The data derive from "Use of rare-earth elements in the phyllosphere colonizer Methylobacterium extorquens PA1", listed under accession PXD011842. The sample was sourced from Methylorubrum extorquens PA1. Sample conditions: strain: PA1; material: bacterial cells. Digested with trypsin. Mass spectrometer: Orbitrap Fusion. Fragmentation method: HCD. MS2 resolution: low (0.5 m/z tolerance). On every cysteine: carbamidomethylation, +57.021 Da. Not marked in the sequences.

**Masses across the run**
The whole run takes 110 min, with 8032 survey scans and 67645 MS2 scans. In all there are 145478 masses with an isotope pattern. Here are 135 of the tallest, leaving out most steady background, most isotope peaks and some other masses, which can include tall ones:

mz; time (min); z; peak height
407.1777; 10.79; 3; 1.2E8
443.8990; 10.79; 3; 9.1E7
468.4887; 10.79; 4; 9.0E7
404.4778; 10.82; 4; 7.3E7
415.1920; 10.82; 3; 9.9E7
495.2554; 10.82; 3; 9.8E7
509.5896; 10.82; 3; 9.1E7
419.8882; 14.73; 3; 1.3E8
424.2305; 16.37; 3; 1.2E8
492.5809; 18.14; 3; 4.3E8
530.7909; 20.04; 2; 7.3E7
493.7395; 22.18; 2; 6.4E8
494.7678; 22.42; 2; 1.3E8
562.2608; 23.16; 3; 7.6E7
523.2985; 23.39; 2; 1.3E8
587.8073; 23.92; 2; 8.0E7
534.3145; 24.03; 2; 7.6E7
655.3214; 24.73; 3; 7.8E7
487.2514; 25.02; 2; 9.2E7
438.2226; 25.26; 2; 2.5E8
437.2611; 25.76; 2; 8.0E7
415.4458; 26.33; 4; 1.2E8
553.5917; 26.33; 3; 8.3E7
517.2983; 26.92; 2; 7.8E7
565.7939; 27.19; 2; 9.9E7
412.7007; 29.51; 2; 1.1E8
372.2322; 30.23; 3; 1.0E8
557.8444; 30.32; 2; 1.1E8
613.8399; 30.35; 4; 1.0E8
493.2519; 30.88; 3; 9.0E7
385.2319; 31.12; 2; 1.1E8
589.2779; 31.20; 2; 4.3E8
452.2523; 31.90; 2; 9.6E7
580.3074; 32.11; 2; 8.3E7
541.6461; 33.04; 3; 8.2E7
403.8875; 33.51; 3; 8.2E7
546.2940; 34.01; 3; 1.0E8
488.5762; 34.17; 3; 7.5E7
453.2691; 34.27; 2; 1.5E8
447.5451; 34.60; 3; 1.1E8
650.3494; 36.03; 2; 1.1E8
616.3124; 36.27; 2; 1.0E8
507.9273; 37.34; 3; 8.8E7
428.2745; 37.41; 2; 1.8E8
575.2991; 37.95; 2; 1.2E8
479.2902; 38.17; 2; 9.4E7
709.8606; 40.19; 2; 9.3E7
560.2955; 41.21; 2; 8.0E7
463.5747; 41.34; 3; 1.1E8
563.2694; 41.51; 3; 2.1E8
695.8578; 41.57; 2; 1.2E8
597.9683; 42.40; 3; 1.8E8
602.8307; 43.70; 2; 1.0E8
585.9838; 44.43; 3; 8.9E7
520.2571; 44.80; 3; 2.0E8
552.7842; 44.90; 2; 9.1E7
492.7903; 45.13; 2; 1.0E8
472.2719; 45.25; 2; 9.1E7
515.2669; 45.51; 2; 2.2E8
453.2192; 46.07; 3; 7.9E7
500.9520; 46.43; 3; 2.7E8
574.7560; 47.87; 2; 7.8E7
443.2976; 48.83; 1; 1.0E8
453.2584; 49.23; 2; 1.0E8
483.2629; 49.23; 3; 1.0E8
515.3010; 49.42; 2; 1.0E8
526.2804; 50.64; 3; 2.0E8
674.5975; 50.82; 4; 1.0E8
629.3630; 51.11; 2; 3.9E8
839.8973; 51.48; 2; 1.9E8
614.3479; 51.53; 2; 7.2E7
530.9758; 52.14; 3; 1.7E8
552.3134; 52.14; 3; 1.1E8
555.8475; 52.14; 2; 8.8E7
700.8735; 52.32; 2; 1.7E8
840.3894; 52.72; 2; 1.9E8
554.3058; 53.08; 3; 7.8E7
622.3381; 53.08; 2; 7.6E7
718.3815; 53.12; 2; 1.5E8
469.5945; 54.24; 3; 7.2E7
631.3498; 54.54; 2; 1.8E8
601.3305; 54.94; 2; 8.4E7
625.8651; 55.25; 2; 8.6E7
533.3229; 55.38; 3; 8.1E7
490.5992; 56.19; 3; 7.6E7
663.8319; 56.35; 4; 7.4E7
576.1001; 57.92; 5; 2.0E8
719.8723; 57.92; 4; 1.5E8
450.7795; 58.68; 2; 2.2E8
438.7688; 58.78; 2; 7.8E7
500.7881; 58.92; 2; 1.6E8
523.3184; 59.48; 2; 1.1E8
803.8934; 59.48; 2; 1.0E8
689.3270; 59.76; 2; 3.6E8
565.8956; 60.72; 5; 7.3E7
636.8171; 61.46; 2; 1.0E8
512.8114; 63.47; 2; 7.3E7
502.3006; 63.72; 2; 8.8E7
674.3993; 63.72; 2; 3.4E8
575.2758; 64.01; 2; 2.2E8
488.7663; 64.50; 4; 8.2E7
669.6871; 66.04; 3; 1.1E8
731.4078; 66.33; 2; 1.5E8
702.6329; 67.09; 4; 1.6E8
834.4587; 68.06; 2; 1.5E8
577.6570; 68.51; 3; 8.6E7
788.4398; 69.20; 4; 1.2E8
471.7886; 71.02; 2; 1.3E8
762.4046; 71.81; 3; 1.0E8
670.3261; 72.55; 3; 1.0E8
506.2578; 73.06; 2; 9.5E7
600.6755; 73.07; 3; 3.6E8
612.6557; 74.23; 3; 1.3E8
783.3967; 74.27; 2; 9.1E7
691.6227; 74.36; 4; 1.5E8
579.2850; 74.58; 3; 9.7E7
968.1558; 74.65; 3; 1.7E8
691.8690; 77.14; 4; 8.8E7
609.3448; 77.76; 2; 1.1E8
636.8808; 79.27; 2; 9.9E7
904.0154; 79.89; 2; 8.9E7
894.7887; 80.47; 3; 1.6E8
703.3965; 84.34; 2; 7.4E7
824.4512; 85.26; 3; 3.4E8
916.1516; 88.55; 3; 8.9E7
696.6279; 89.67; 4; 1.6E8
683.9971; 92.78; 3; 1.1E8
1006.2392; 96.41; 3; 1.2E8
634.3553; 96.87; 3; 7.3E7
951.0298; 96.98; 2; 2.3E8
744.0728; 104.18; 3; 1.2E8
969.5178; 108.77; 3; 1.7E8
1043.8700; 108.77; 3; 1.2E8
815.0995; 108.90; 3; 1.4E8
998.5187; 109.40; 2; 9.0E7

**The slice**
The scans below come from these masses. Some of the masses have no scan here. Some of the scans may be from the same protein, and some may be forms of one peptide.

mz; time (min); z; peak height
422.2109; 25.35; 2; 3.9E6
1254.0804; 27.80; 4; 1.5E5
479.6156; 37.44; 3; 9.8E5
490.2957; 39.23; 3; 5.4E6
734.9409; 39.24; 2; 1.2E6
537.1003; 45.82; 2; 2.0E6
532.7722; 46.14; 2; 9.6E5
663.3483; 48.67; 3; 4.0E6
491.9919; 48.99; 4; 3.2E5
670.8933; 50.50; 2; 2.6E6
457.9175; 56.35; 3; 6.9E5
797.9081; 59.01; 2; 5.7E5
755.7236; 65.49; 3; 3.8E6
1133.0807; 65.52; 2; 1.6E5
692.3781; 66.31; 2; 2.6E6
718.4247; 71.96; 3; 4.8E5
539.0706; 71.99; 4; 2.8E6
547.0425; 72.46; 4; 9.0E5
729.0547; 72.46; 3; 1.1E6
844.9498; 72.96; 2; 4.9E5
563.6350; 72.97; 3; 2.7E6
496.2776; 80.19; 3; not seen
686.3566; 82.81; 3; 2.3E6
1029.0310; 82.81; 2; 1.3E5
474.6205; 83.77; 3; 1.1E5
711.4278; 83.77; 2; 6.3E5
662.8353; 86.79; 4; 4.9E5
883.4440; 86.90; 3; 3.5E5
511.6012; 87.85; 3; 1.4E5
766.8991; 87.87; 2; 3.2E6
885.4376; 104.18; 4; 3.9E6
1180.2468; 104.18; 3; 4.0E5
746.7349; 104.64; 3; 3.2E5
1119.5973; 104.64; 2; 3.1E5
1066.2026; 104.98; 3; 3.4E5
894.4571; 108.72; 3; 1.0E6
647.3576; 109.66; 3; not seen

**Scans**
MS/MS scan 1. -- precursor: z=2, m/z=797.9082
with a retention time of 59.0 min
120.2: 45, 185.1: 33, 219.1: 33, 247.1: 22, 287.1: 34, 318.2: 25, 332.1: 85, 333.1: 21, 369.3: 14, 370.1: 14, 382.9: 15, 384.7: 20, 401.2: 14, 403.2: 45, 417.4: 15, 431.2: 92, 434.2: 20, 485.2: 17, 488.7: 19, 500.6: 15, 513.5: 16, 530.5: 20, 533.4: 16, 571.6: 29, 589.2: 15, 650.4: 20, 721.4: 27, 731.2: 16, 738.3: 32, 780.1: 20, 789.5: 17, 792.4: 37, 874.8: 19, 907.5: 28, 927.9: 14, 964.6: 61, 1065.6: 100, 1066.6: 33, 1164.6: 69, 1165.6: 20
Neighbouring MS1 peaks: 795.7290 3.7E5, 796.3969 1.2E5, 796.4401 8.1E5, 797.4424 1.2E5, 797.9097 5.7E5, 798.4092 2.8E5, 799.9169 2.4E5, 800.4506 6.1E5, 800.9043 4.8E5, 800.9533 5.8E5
Fragment matches: y4 = 434.2 | y6 +TD = 650.4 | y7 +A = 721.4 | y8 +A = 792.4 | y9 +D = 907.5 | y10 +G = 964.6 | y11 +T = 1065.6 | y11^2+ = 533.4 | y12 +V = 1164.6 | b2 +LA = 185.1 | b3 +F = 332.1 | b4 +V = 431.2 | b5 +V = 530.5 | a4 = 403.2 | imm F = 120.2 | y11 isotope = 1066.6 | y12 isotope = 1165.6
What it could be:
* LAFVVTGDAATDTASR, 99%
Source protein: LytTR family transcriptional regulator (Mchl_1734, B7KU92, Methylorubrum extorquens)

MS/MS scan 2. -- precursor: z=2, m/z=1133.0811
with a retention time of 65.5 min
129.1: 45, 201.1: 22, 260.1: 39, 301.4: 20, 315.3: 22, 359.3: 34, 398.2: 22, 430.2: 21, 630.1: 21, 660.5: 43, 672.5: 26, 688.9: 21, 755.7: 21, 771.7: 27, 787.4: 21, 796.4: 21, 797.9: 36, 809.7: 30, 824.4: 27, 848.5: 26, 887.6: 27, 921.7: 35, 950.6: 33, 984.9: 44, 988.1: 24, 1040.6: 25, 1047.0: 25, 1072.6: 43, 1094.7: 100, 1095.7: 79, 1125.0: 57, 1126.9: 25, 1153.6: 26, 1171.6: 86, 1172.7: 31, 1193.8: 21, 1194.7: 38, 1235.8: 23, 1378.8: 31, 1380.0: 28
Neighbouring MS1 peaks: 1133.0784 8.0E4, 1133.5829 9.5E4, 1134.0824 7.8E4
Fragment matches: y3 +VLK = 359.3 | y9 = 1094.7 | y10 +V = 1193.8 | y12 +GK = 1378.8 | b7 = 887.6 | b9 +GK = 1072.6 | b10 +V = 1171.6 | y1-H2O = 129.1 | b3-H2O = 398.2 | b10-H2O = 1153.6 | y2 or a2 = 260.1 | precursor-NH3^2+ = 1125.0 | y9 isotope = 1095.7 | b10 isotope = 1172.7
What it could be:
* WTQEVNEGKVPAEQYFVLK, 90%
Source protein: Acyl carrier protein (acpXL, A0A1S1P5J8, Methylorubrum extorquens)

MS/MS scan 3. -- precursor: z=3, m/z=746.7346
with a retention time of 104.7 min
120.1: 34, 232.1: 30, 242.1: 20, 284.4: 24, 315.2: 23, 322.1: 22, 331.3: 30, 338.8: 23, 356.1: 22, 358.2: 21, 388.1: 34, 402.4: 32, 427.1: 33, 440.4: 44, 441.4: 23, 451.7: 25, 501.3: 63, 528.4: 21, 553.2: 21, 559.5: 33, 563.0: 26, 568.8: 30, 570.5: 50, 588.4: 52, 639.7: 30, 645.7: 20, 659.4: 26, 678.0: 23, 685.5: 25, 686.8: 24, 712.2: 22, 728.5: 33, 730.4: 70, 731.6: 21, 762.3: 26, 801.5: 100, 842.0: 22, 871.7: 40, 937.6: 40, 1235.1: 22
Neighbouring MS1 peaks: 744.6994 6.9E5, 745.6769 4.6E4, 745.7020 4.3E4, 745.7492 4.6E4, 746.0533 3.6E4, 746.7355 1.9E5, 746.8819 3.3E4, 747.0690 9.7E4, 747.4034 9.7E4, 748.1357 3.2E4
Fragment matches: y2 +GR = 232.1 | y3 +V = 331.3 | y4 +A = 402.4 | y5 +W = 588.4 | y6 +A = 659.4 | y7 +A = 730.4 | y8 +A = 801.5 | b6 = 501.3 | b10 = 937.6 | y5-H2O = 570.5 | y7 isotope = 731.6
What it could be:
* AGDGVTPLIITGNDLAAAWAVGR, 90%
Source protein: LytTR family transcriptional regulator (Mchl_1734, B7KU92, Methylorubrum extorquens)

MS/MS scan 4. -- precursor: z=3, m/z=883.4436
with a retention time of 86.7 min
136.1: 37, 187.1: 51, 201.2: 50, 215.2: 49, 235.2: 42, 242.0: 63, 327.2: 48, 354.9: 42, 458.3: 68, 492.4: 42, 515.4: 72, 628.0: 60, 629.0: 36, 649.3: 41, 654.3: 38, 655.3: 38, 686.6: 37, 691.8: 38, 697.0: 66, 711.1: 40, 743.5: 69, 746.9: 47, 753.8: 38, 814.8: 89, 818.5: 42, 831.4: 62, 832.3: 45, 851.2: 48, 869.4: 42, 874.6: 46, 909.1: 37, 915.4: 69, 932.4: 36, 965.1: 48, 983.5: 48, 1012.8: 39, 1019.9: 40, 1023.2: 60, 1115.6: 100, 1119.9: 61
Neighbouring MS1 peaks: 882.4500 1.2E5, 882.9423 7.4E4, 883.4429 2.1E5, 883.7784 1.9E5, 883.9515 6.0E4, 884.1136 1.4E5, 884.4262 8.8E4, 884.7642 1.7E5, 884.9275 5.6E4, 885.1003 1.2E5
Fragment matches: y4 = 515.4 | y6 +DI = 743.5 | y8 +TA = 915.4 | y10 +AE = 1115.6 | y18^2+ = 1023.2 | b12^2+ = 654.3 | b13^2+ +I = 711.1
What it could be:
* SNETATFDRVADIIAETADIPRDK, 90%
Source protein: Acyl carrier protein (acpXL, A0A1S1P5J8, Methylorubrum extorquens)

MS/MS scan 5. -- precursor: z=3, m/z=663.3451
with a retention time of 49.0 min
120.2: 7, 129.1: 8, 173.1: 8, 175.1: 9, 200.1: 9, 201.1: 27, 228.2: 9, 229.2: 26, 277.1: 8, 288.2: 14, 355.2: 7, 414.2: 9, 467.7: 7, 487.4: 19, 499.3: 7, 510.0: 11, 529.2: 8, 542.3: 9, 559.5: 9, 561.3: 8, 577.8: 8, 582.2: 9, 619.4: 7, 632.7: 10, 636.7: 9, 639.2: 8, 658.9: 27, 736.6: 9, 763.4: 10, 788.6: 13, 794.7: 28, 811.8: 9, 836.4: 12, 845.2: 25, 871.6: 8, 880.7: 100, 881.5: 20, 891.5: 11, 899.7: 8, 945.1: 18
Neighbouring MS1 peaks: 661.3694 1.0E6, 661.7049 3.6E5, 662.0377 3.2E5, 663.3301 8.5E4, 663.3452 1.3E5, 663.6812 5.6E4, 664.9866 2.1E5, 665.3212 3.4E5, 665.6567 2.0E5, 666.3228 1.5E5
Fragment matches: y1 +R = 175.1 | y4 +LAQ = 487.4 | y6 +FE = 763.4 | y8 +GA = 891.5 | y15^2+ = 794.7 | y16^2+ +T = 845.2 | y17^2+ +A = 880.7 | y18^2+ +E = 945.1 | b2 +VE = 229.2 | b12^2+ = 577.8 | y17-H2O^2+ = 871.6 | a2 or b4^2+ = 201.1 | imm F = 120.2
What it could be:
* VEATGSRPAEVGAFELAQR, 99%
Source protein: Flagellar motor protein MotB (TK0001_2548, A0A2N9APT6, Methylorubrum extorquens)

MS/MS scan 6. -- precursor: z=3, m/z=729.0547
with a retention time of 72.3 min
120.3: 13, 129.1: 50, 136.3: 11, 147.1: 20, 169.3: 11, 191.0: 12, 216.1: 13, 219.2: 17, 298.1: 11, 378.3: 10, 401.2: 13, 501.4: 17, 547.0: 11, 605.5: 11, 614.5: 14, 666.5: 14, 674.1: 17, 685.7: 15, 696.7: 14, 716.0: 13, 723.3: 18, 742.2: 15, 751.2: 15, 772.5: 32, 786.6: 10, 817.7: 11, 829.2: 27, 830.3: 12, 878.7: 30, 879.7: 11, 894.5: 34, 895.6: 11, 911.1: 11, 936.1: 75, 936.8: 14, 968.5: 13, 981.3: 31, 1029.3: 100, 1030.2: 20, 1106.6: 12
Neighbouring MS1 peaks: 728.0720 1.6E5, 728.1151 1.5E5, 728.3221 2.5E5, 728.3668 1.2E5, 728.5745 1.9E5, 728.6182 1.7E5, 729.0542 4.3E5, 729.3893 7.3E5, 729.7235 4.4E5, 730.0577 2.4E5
Fragment matches: y1 +K = 147.1 | y8 = 894.5 | y10 +PD = 1106.6 | y13^2+ +APR = 716.0 | y14^2+ +I = 772.5 | y16^2+ +VL = 878.7 | y17^2+ +D = 936.1 | y18^2+ +W = 1029.3 | b6^2+ = 378.3 | b16^2+ = 911.1 | y1-H2O = 129.1 | b2-NH3 = 298.1 | precursor-H2O^3+ = 723.3 | imm F = 120.3 | y8 isotope = 895.6
What it could be:
* KWDVLIAPRPDPVEGFMSK, 99%
Source protein: Amidinotransferase (gatm, A0A1S1P0T0, Methylorubrum extorquens)

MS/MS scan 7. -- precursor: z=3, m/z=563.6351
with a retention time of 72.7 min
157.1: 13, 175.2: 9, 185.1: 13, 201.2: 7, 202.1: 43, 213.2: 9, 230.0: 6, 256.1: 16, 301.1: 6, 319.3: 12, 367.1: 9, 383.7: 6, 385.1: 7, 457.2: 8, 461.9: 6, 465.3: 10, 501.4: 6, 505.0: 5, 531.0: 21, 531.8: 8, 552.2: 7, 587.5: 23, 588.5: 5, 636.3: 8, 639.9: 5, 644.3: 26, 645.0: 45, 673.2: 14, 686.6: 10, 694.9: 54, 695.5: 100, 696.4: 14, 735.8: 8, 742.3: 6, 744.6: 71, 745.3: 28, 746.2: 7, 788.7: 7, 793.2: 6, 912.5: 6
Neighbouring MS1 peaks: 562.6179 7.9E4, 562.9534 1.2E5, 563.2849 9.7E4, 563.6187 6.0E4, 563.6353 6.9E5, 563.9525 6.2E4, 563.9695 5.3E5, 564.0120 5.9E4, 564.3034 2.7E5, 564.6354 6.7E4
Fragment matches: y1 +R = 175.2 | y7^2+ = 465.3 | y8^2+ +M = 531.0 | y9^2+ +L = 587.5 | y10^2+ +N = 644.3 | y11^2+ +T = 694.9 | y12^2+ +V = 744.6 | b2 +SN = 202.1 | b3 +V = 301.1 | y1-H2O = 157.1 | b2-NH3 = 185.1 | b4-NH3 = 385.1
What it could be:
* SNVTNLMGIEWLRR, 99%
Source protein: Amidinotransferase (gatm, A0A1S1P0T0, Methylorubrum extorquens)

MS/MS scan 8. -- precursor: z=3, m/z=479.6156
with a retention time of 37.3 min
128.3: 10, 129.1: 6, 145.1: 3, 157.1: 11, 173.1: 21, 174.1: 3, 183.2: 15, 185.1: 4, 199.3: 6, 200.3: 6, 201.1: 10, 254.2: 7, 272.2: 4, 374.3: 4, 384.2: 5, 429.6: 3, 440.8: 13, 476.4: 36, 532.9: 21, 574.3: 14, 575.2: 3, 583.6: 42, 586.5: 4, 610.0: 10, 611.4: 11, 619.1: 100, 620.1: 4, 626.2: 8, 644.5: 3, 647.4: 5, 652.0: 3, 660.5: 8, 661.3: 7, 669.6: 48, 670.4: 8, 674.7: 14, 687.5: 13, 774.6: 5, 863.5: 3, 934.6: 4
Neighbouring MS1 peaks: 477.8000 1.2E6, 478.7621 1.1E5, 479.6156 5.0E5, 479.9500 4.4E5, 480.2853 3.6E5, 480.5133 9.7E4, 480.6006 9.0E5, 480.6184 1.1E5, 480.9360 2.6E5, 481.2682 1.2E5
Fragment matches: y6 = 611.4 | y7^2+ +R = 384.2 | y8^2+ +L = 440.8 | y9^2+ +A = 476.4 | y10^2+ +L = 532.9 | y11^2+ +T = 583.6 | y12^2+ +A = 619.1 | y13^2+ +T = 669.6 | b2 +VT = 201.1 | b3 +A = 272.2 | y1-H2O = 157.1 | y8-NH3 = 863.5 | y9-NH3 = 934.6 | y11-H2O^2+ = 574.3 | y12-H2O^2+ = 610.0 | y13-H2O^2+ = 660.5 | b2-H2O = 183.2 | b3-H2O = 254.2 | a2 = 173.1
What it could be:
* VTATLALRPNPAGR, 99%
Source protein: Aminopeptidase N (Mchl_0476, B7L0D4, Methylorubrum extorquens)

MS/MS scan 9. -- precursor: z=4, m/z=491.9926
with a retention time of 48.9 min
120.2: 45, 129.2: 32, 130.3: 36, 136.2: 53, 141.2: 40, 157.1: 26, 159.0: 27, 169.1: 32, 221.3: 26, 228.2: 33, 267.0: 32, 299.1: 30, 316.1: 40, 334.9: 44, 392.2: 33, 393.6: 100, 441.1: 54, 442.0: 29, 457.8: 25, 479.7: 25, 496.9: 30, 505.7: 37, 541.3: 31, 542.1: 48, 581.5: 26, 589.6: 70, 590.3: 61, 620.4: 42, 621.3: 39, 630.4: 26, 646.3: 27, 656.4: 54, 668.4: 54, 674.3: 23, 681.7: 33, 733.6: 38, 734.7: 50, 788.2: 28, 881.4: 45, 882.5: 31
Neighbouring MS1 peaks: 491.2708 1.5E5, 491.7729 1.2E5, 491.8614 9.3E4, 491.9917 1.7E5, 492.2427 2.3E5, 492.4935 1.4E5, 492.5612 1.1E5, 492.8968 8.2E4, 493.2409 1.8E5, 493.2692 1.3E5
Fragment matches: -
What it could be: not identified

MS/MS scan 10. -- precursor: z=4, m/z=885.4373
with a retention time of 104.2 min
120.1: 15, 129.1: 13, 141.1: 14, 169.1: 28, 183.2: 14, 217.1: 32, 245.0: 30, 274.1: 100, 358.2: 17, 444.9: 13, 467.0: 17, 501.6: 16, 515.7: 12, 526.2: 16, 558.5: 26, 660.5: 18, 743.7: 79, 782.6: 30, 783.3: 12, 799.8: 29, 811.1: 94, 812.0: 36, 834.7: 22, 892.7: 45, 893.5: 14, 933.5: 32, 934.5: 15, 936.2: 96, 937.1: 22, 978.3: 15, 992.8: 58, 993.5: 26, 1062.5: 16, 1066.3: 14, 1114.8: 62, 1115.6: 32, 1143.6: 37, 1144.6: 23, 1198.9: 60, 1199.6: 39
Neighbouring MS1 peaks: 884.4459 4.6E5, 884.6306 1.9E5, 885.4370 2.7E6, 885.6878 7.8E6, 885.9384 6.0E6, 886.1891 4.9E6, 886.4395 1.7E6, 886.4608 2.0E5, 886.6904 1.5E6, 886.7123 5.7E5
Fragment matches: y2 +VR = 274.1 | y7 = 834.7 | y12^2+ = 660.5 | y14^2+ +PF = 782.6 | y15^2+ +G = 811.1 | y16^2+ +Y = 892.7 | y17^2+ +S = 936.2 | y18^2+ +L = 992.8 | y19^2+ +F = 1066.3 | y20^2+ +P = 1114.8 | y20^3+ = 743.7 | y22^2+ +PA = 1198.9 | y22^3+ = 799.8 | b8 = 933.5 | b9^2+ +P = 515.7 | b10 +I = 1143.6 | imm F = 120.1 | b8 isotope = 934.5 | b10 isotope = 1144.6
What it could be:
* ALKDWGFDPIPAPFLSYGPFGGSFHCATLDVR, 90%
Source protein: Amidinotransferase (gatm, A0A1S1P0T0, Methylorubrum extorquens)

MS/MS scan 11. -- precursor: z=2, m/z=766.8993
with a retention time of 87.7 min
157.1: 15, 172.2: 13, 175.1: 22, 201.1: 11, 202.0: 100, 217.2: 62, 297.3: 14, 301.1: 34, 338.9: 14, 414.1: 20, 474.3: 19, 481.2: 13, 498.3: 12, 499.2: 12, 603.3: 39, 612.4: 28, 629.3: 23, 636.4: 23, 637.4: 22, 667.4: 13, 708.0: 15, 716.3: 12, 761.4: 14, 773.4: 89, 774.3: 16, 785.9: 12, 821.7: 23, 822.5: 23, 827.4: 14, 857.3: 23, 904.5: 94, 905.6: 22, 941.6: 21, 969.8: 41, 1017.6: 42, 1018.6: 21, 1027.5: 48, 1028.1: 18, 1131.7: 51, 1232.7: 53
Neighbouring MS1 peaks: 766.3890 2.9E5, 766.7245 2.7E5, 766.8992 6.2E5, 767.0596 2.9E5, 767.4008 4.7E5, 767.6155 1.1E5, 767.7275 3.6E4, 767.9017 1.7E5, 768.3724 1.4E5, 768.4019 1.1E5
Compared with scan 7, the neutral mass is about 156.10 Da lighter. Shared peaks include scan 7's b2, b3 and y1.
Fragment matches: y1 +R = 175.1 | y3 +WL = 474.3 | y4 +E = 603.3 | y5 +I = 716.3 | y6 +G = 773.4 | y7 +M = 904.5 | y8 +L = 1017.6 | y9 +N = 1131.7 | y10 +T = 1232.7 | b2 +SN = 202.0 | b3 +V = 301.1 | b6 +TNL = 629.3 | y1-H2O = 157.1 | b5-H2O = 498.3 | b6-NH3 = 612.4 | y6 isotope = 774.3 | y7 isotope = 905.6 | y8 isotope = 1018.6
What it could be:
* SNVTNLMGIEWLR, 99%
Source protein: Amidinotransferase (gatm, A0A1S1P0T0, Methylorubrum extorquens)

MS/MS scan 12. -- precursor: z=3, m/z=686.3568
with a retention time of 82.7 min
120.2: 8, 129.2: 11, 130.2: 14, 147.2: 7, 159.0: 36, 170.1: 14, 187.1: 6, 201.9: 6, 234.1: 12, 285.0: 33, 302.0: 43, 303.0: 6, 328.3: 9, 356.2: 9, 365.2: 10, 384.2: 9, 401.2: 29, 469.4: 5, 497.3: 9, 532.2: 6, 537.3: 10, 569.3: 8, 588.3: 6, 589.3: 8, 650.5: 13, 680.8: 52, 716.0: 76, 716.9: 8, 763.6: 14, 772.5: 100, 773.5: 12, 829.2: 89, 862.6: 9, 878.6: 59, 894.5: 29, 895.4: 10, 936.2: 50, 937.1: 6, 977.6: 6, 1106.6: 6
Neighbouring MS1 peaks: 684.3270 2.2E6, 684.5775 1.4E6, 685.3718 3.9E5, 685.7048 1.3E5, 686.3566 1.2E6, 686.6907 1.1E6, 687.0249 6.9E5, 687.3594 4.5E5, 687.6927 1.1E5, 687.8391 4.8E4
Compared with scan 6, the neutral mass is about 128.09 Da lighter. Shared peaks include that scan's y1, y8, y10, y13^2+, y14^2+, y16^2+ and y17^2+.
Fragment matches: y1 +K = 147.2 | y2 +S = 234.1 | y3 +M = 365.2 | y5 +GF = 569.3 | y8 +PVE = 894.5 | y10 +PD = 1106.6 | y13^2+ +APR = 716.0 | y14^2+ +I = 772.5 | y15^2+ +L = 829.2 | y16^2+ +V = 878.6 | y17^2+ +D = 936.2 | b2 +WD = 302.0 | b3 +V = 401.2 | y1-H2O = 129.2 | y14-H2O^2+ = 763.6 | imm F = 120.2 | imm W = 159.0 | y8 isotope = 895.4
What it could be:
* WDVLIAPRPDPVEGFMSK, 99%
Source protein: Amidinotransferase (gatm, A0A1S1P0T0, Methylorubrum extorquens)

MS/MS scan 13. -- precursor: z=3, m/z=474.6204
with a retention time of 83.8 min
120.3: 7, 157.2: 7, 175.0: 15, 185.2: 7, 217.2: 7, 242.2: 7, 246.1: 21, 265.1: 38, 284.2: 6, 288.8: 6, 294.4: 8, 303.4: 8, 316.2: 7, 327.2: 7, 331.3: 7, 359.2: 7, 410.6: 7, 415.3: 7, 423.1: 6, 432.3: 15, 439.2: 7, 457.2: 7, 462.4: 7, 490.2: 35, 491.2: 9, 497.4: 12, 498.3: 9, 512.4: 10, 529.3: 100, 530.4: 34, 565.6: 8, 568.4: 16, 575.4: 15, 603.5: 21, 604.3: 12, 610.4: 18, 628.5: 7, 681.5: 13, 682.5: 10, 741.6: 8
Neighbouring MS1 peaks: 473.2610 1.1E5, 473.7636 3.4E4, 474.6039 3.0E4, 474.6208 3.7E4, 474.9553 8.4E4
Fragment matches: y1 +R = 175.0 | y2 +A = 246.1 | y4 +GE = 432.3 | y5 +P = 529.3 | y5^2+ = 265.1 | y6 +V = 628.5 | y7 +L = 741.6 | b2 +LA = 185.2 | b3 +G = 242.2 | b6 +LAA = 497.4 | b8 +LA = 681.5 | y4-NH3 = 415.3 | y5-NH3 = 512.4 | b7 or y6-H2O = 610.4 | y5 isotope = 530.4
What it could be:
* LAGLAALALVPGEAR, 99%
Source protein: Aminopeptidase N (Mchl_0476, B7L0D4, Methylorubrum extorquens)

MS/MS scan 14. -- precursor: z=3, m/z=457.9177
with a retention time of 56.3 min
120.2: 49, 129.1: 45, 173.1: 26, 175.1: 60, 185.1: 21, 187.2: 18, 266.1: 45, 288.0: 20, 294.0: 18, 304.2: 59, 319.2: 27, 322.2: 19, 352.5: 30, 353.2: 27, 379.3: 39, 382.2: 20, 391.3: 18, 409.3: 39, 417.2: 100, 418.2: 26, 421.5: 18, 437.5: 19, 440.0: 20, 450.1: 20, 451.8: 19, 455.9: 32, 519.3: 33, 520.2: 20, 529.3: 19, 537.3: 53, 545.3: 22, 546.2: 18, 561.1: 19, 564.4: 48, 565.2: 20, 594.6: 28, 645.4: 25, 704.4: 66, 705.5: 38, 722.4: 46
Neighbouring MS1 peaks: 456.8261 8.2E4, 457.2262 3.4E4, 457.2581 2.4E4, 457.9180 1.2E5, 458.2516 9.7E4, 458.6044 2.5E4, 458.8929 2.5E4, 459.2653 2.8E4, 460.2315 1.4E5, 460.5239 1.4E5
Fragment matches: y1 +R = 175.1 | y2 +E = 304.2 | y3 +L = 417.2 | y4 +F = 564.4 | y6 +GT = 722.4 | b2 +GA = 129.1 | b3 +H = 266.1 | b4 +L = 379.3 | b5 +A = 450.1 | b6 +S = 537.3 | imm F = 120.2
What it could be:
* GAHLASIGTFLER, 99%
Source protein: LytTR family transcriptional regulator (Mchl_1734, B7KU92, Methylorubrum extorquens)

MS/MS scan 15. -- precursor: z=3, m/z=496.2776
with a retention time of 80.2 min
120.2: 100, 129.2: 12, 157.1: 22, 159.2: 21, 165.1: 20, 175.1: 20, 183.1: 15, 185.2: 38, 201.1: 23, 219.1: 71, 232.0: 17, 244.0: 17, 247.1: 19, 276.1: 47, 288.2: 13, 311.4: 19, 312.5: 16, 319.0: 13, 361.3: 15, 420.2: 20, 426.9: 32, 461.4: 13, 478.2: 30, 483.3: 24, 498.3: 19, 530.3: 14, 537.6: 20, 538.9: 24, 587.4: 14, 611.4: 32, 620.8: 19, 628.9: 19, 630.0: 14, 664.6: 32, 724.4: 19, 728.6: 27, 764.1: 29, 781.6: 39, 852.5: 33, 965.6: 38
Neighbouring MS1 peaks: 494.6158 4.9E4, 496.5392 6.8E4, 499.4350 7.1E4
Fragment matches: y1 +R = 175.1 | y3 +EG = 361.3 | y4 +H = 498.3 | y5 +L = 611.4 | y6 +L = 724.4 | y7 +G = 781.6 | y8 +A = 852.5 | y8^2+ = 426.9 | y9 +L = 965.6 | y9^2+ = 483.3 | y11^2+ +FQ = 620.8 | b2 +FV = 247.1 | y1-H2O = 157.1 | a2 = 219.1 | imm F = 120.2
What it could be:
* FVFQLAGLLHEGR, 99%
Source protein: Flagellar motor protein MotB (TK0001_2548, A0A2N9APT6, Methylorubrum extorquens)

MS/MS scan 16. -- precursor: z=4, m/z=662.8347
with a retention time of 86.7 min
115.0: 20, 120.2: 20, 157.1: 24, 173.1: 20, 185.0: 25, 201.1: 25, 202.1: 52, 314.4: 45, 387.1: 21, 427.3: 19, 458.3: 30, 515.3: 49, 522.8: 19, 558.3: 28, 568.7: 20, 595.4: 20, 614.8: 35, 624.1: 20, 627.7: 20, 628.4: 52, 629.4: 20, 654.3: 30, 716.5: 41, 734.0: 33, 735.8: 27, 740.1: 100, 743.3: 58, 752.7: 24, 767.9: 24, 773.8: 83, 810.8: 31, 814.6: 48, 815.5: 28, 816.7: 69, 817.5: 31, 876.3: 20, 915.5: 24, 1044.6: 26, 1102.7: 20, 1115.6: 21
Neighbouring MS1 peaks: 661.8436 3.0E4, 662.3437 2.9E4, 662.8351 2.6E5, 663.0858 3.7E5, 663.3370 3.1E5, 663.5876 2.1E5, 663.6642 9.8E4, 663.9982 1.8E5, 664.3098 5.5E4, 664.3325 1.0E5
Same neutral mass as scan 4, at another charge and at about the same time. The peaks in common include that scan's b12^2+, y4, y6, y8 and y10.
Fragment matches: y4 = 515.3 | y5 +I = 628.4 | y6 +D = 743.3 | y7 +A = 814.6 | y8 +T = 915.5 | y8^2+ = 458.3 | y9 +E = 1044.6 | y9^2+ = 522.8 | y10 +A = 1115.6 | y10^2+ = 558.3 | y11^2+ +I = 614.8 | y16^3+ = 595.4 | y19^3+ +TFD = 716.5 | y20^3+ +A = 740.1 | y21^3+ +T = 773.8 | y22^3+ +E = 816.7 | b2 +SN = 202.1 | b12^2+ = 654.3 | b2-NH3 = 185.0 | imm F = 120.2 | y5 isotope = 629.4 | y7 isotope = 815.5
What it could be:
* SNETATFDRVADIIAETADIPRDK, 99%
Source protein: Acyl carrier protein (acpXL, A0A1S1P5J8, Methylorubrum extorquens)

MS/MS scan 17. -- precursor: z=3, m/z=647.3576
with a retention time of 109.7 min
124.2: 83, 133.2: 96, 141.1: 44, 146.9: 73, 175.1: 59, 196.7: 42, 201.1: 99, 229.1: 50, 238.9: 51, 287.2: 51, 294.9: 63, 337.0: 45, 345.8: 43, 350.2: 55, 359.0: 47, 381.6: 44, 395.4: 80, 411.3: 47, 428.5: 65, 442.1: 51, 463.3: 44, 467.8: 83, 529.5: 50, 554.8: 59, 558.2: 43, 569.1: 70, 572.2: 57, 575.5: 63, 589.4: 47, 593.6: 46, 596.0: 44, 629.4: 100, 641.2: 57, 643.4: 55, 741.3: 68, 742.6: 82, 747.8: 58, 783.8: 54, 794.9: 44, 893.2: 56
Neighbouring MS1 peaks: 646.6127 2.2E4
Fragment matches: -
What it could be: no peptide assigned

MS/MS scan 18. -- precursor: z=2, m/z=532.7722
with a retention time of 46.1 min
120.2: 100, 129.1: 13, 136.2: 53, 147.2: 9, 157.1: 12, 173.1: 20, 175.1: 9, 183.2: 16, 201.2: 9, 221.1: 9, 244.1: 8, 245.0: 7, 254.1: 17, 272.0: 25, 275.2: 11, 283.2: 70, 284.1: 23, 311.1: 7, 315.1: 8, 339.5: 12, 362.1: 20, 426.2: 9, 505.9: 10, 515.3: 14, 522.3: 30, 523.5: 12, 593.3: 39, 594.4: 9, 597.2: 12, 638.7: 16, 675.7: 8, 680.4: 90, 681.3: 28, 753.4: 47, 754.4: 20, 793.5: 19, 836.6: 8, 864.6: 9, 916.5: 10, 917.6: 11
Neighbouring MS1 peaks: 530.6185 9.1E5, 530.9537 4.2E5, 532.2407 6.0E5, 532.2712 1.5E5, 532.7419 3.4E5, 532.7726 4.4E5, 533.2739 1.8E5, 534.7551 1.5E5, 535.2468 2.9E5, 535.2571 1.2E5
Fragment matches: y1 +R = 175.1 | y4 +FAE = 522.3 | y5 +A = 593.3 | y6 +S = 680.4 | y7 +L = 793.5 | y8 +A = 864.6 | b2 +EA = 201.2 | y1-H2O = 157.1 | y9-H2O = 917.6 | b2-H2O = 183.2 | a2 = 173.1 | a3 = 244.1 | imm F = 120.2 | y4 isotope = 523.5 | y5 isotope = 594.4 | y6 isotope = 681.3
What it could be:
* EAALSAFAER, 99%
Source protein: Aminopeptidase N (Mchl_0476, B7L0D4, Methylorubrum extorquens)

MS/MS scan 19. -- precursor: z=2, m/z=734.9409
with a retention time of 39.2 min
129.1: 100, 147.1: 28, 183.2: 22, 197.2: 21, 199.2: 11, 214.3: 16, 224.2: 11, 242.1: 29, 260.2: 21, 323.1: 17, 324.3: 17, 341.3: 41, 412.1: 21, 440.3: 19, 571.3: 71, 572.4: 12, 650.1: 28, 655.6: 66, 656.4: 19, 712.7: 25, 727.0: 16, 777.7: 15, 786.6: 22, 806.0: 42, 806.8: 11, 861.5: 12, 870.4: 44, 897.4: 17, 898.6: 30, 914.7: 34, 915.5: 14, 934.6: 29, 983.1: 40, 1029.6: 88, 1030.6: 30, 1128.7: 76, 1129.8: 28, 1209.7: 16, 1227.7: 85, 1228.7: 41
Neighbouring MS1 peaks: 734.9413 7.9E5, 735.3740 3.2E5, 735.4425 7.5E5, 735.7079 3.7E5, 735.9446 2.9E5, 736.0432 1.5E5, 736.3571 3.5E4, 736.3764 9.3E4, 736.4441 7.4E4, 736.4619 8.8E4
Fragment matches: y1 +K = 147.1 | y2 +I = 260.2 | y5 +PTL = 571.3 | y7 +SQ = 786.6 | y8 +Q = 914.7 | y9 +D = 1029.6 | y10 +V = 1128.7 | y11 +V = 1227.7 | b2 +KI = 242.1 | b3 +V = 341.3 | b4 +V = 440.3 | b8 = 898.6 | b11 +PTL = 1209.7 | y1-H2O = 129.1 | b2-H2O = 224.2 | b3-H2O = 323.1 | a2 = 214.3 | y5 isotope = 572.4 | y9 isotope = 1030.6 | y10 isotope = 1129.8 | y11 isotope = 1228.7
What it could be:
* KIVVDQSQPTLIK, 99%
Source protein: Amidinotransferase (gatm, A0A1S1P0T0, Methylorubrum extorquens)

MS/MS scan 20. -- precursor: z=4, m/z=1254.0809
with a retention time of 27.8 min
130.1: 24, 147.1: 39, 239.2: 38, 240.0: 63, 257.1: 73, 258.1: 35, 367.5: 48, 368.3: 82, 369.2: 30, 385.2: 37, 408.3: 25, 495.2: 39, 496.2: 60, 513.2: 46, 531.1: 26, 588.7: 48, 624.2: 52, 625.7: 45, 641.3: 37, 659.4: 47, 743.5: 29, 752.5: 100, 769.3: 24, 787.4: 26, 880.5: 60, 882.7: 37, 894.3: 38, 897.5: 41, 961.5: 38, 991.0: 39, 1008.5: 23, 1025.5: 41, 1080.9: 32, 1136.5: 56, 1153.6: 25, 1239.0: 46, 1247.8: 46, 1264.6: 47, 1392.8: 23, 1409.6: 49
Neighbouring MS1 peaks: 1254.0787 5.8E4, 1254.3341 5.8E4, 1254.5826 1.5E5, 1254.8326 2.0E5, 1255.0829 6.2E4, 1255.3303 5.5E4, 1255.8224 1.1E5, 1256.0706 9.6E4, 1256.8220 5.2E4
Fragment matches: -
What it could be: unidentified

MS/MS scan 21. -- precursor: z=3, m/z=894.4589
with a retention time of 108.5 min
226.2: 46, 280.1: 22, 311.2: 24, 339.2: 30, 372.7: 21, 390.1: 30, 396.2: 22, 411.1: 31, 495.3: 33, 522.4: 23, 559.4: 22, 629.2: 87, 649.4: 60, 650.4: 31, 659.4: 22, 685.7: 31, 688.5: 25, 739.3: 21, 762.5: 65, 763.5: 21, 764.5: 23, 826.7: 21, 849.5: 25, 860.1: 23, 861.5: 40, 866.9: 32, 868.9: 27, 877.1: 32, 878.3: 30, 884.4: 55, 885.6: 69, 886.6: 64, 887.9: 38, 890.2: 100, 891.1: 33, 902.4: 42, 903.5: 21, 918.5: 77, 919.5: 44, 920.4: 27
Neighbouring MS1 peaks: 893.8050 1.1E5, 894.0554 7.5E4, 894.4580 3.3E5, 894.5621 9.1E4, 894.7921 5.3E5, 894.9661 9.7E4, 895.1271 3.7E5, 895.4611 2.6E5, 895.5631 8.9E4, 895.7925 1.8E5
Fragment matches: -
What it could be: unknown

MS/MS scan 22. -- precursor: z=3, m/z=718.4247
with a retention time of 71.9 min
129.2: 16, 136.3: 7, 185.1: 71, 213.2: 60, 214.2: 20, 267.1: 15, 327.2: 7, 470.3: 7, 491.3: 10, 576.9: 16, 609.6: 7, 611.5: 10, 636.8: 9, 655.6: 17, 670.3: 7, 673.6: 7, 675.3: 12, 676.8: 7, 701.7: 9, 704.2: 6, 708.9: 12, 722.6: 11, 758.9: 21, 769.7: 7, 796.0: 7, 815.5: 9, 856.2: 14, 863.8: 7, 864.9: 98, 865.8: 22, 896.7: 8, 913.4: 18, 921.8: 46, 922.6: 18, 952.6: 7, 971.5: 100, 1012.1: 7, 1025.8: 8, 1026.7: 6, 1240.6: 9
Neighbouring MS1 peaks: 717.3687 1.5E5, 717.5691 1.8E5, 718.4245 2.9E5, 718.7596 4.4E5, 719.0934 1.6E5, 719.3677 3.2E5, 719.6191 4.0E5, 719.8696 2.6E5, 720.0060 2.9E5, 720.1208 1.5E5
Fragment matches: y6 = 655.6 | y8 +KL = 896.7 | y9 +E = 1025.8 | y12^2+ +IDV = 676.8 | y13^2+ +Y = 758.9 | y15^2+ +PD = 864.9 | y15^3+ = 576.9 | y16^2+ +N = 921.8 | y17^2+ +V = 971.5 | b2 +VL = 213.2 | y1-H2O = 129.2 | y4-NH3 = 470.3 | y11-H2O^2+ = 611.5 | b11-NH3 = 1240.6 | a2 = 185.1 | imm Y = 136.3 | y9 isotope = 1026.7
What it could be:
* VLVNPDYIDVEKLPAVLKK, 99%
Source protein: Amidinotransferase (gatm, A0A1S1P0T0, Methylorubrum extorquens)

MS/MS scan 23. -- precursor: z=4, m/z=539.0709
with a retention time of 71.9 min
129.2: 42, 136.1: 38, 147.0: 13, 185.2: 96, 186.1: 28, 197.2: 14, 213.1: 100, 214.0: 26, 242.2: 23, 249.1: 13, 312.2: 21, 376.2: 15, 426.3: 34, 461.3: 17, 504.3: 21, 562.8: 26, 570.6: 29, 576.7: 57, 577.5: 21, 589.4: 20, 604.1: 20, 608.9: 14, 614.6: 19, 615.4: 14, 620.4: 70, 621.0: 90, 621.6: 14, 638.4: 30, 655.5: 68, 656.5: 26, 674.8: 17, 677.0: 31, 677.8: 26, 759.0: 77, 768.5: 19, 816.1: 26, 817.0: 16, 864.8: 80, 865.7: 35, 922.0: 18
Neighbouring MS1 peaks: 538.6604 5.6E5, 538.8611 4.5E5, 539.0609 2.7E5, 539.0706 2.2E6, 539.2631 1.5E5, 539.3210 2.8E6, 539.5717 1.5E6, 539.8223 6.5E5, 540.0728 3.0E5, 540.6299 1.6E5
The same neutral mass as scan 22, at another charge and at about the same time. Shared peaks include that scan's b2, y6, y12^2+, y15^2+, y15^3+ and y16^2+.
Fragment matches: y1 +K = 147.0 | y6 = 655.5 | y7 +L = 768.5 | y10^2+ +VEK = 562.8 | y12^2+ +ID = 677.0 | y14^2+ +DY = 816.1 | y15^2+ +P = 864.8 | y15^3+ = 576.7 | y16^2+ +N = 922.0 | b2 +VL = 213.1 | b3 +V = 312.2 | b4 +N = 426.3 | b6 +PD = 638.4 | y1-H2O = 129.2 | a2 = 185.2 | imm Y = 136.1 | y6 isotope = 656.5
What it could be:
* VLVNPDYIDVEKLPAVLKK, 99%
Source protein: Amidinotransferase (gatm, A0A1S1P0T0, Methylorubrum extorquens)

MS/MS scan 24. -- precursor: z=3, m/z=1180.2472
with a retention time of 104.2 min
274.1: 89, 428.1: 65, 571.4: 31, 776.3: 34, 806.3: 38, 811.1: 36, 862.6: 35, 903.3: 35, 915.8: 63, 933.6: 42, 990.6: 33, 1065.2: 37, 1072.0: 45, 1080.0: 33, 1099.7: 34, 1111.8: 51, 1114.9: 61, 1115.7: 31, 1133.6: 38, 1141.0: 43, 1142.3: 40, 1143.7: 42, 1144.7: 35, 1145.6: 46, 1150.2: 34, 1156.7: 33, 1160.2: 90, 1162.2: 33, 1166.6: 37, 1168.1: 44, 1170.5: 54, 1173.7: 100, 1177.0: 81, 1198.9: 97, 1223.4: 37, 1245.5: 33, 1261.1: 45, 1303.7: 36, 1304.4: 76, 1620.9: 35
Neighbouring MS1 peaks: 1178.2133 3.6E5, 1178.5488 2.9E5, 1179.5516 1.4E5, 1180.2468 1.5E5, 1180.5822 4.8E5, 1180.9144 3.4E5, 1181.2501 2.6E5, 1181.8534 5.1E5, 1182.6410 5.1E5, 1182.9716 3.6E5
Same neutral mass as scan 10, in a different charge state and at about the same time. The peaks in common include scan 10's b8, b10, y2, y15^2+, y20^2+ and y22^2+.
Fragment matches: y2 +VR = 274.1 | y15 = 1620.9 | y15^2+ = 811.1 | y20^2+ = 1114.9 | y21^2+ +A = 1150.2 | y22^2+ +P = 1198.9 | y24^2+ +PI = 1303.7 | y31^3+ = 1156.7 | b4 = 428.1 | b8 = 933.6 | b10 +PI = 1143.7 | b10 isotope = 1144.7
What it could be:
* ALKDWGFDPIPAPFLSYGPFGGSFHCATLDVR, 60%
* something else, 40%
Source protein: Amidinotransferase (gatm, A0A1S1P0T0, Methylorubrum extorquens), if the peptide is right

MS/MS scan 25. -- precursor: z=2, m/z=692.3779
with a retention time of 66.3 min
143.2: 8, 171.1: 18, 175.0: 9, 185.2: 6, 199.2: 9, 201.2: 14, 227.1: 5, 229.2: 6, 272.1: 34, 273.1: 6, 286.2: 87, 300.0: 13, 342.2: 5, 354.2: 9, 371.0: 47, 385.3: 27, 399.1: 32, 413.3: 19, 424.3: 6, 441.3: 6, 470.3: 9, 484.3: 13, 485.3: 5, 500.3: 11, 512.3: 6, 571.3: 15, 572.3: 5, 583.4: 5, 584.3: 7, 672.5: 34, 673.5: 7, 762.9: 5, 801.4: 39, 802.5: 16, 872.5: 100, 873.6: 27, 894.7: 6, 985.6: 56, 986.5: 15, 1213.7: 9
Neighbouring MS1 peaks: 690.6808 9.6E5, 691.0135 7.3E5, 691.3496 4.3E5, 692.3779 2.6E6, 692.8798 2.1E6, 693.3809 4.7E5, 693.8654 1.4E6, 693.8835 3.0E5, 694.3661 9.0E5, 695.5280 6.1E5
Fragment matches: y1 +R = 175.0 | y2 +P = 272.1 | y3 +I = 385.3 | y4 +D = 500.3 | y5 +A = 571.3 | y6 +T = 672.5 | y7 +E = 801.4 | y8 +A = 872.5 | y9 +I = 985.6 | y11 +DI = 1213.7 | b2 +VA = 171.1 | b3 +D = 286.2 | b4 +I = 399.1 | b5 +I = 512.3 | b6 +A = 583.4 | a2 = 143.2 | a5 or y9-H2O^2+ = 484.3 | y5 isotope = 572.3 | y6 isotope = 673.5 | y7 isotope = 802.5 | y8 isotope = 873.6 | y9 isotope = 986.5
What it could be:
* VADIIAETADIPR, 99%
Source protein: Acyl carrier protein (acpXL, A0A1S1P5J8, Methylorubrum extorquens)

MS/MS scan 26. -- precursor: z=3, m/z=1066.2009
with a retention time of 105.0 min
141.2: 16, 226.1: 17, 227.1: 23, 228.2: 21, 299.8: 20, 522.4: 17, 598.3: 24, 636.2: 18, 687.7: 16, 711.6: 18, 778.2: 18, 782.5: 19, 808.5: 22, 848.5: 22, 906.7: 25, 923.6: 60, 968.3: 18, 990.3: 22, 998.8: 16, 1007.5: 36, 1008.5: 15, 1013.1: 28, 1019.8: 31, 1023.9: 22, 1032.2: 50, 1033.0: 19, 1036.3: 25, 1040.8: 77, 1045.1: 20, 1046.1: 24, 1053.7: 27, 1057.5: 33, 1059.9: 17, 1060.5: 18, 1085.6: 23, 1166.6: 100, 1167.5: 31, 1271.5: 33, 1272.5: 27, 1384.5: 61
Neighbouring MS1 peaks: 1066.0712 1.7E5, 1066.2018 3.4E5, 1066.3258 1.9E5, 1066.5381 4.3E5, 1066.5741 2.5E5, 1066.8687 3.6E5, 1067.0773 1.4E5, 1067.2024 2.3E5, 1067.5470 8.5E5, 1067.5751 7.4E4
Fragment matches: y4 = 522.4 | y5 +N = 636.2 | y7 +AT = 808.5 | y9 +AQ = 1007.5 | b6 = 598.3 | b6^2+ = 299.8 | b7 +I = 711.6 | b8 +A = 782.5 | precursor-H2O^3+ = 1060.5 | y9 isotope = 1008.5
What it could be:
* NAALDLIAAADPEAGTALAQAQIAQATNMTDR, 60%
* something else, 40%
Source protein: Aminopeptidase N (Mchl_0476, B7L0D4, Methylorubrum extorquens), if the peptide is right

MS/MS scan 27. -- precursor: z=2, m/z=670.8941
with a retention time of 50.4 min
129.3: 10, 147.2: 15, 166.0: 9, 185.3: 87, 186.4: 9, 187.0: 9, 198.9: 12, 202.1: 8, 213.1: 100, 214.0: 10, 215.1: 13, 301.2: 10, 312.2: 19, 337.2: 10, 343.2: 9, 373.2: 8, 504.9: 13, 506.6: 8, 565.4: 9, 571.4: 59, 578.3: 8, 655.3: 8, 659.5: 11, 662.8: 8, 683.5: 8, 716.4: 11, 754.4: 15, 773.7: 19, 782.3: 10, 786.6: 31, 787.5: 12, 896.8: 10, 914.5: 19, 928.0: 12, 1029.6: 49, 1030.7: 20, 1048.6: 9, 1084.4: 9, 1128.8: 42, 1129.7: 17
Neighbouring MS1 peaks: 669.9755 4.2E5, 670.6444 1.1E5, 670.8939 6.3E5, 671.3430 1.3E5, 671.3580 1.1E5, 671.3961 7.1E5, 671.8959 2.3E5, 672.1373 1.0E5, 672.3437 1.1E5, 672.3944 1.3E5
Relative to scan 19, this peptide measures about 128.09 Da lighter. Shared peaks include scan 19's y1, y5, y7, y8, y9 and y10. Shifted by that mass: that scan's b3 to 213.1 (b2 here), b4 to 312.2 (b3 here).
Fragment matches: y1 +K = 147.2 | y3 +LI = 373.2 | y5 +PT = 571.4 | y7 +SQ = 786.6 | y8 +Q = 914.5 | y9 +D = 1029.6 | y10 +V = 1128.8 | b2 +IV = 213.1 | b3 +V = 312.2 | a2 = 185.3 | y7 isotope = 787.5 | y9 isotope = 1030.7 | y10 isotope = 1129.7
What it could be:
* IVVDQSQPTLIK, 99%
Source protein: Amidinotransferase (gatm, A0A1S1P0T0, Methylorubrum extorquens)

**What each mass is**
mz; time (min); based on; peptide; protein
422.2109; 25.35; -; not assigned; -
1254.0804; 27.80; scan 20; not assigned; -
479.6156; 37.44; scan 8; VTATLALRPNPAGR; Aminopeptidase N (B7L0D4)
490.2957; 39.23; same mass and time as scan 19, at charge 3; KIVVDQSQPTLIK; gatm
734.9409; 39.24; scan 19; KIVVDQSQPTLIK; gatm
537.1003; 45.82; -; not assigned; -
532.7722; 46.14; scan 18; EAALSAFAER; Aminopeptidase N (B7L0D4)
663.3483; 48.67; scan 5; VEATGSRPAEVGAFELAQR; Flagellar motor protein MotB (A0A2N9APT6)
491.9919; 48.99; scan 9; not assigned; -
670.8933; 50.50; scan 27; IVVDQSQPTLIK; gatm
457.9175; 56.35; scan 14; GAHLASIGTFLER; LytTR family transcriptional regulator (B7KU92)
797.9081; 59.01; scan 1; LAFVVTGDAATDTASR; LytTR family transcriptional regulator (B7KU92)
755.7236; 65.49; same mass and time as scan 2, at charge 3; WTQEVNEGKVPAEQYFVLK; acpXL
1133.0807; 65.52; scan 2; WTQEVNEGKVPAEQYFVLK; acpXL
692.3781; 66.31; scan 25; VADIIAETADIPR; acpXL
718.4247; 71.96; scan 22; VLVNPDYIDVEKLPAVLKK; gatm
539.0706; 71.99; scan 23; VLVNPDYIDVEKLPAVLKK; gatm
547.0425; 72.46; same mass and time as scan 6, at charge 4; KWDVLIAPRPDPVEGFMSK; gatm
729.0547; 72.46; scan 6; KWDVLIAPRPDPVEGFMSK; gatm
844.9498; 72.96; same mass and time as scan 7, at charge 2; SNVTNLMGIEWLRR; gatm
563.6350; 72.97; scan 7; SNVTNLMGIEWLRR; gatm
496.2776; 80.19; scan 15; FVFQLAGLLHEGR; Flagellar motor protein MotB (A0A2N9APT6)
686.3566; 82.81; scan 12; WDVLIAPRPDPVEGFMSK; gatm
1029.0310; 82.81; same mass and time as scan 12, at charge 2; WDVLIAPRPDPVEGFMSK; gatm
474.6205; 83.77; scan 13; LAGLAALALVPGEAR; Aminopeptidase N (B7L0D4)
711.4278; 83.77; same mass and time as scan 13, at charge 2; LAGLAALALVPGEAR; Aminopeptidase N (B7L0D4)
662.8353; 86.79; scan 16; SNETATFDRVADIIAETADIPRDK; acpXL
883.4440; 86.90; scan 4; SNETATFDRVADIIAETADIPRDK; acpXL
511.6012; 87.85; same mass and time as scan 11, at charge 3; SNVTNLMGIEWLR; gatm
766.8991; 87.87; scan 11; SNVTNLMGIEWLR; gatm
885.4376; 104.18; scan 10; ALKDWGFDPIPAPFLSYGPFGGSFHCATLDVR; gatm
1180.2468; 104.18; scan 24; ALKDWGFDPIPAPFLSYGPFGGSFHCATLDVR (uncertain); gatm, if the peptide is right
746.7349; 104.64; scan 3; AGDGVTPLIITGNDLAAAWAVGR; LytTR family transcriptional regulator (B7KU92)
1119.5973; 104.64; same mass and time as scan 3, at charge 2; AGDGVTPLIITGNDLAAAWAVGR; LytTR family transcriptional regulator (B7KU92)
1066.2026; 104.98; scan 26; NAALDLIAAADPEAGTALAQAQIAQATNMTDR (uncertain); Aminopeptidase N (B7L0D4), if the peptide is right
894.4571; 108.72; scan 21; not assigned; -
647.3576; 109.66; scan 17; not assigned; -

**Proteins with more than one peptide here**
- Scans 1, 3 and 14: 3 peptides of LytTR family transcriptional regulator (Mchl_1734, B7KU92, Methylorubrum extorquens). These scans cover residues 168-180, 709-724 and 872-894 of its 945 residues.
- Scans 2, 4, 16 and 25: 3 peptides of Acyl carrier protein (acpXL, A0A1S1P5J8, Methylorubrum extorquens). These scans cover residues 2-25 and 63-81 of its 98 residues.
- Scans 5 and 15: 2 peptides of Flagellar motor protein MotB (TK0001_2548, A0A2N9APT6, Methylorubrum extorquens). These scans cover residues 134-152 and 307-319 of its 669 residues.
- Scans 6, 7, 10, 11, 12, 19, 22, 23 and 27: 8 peptides of Amidinotransferase (gatm, A0A1S1P0T0, Methylorubrum extorquens). These scans cover residues 243-256, 289-325 and 344-388 of its 397 residues. Scan 24 may belong here too.
- Scans 8, 13 and 18: 3 peptides of Aminopeptidase N (Mchl_0476, B7L0D4, Methylorubrum extorquens). These scans cover residues 37-50 and 721-745 of its 878 residues. Scan 26 may belong here too.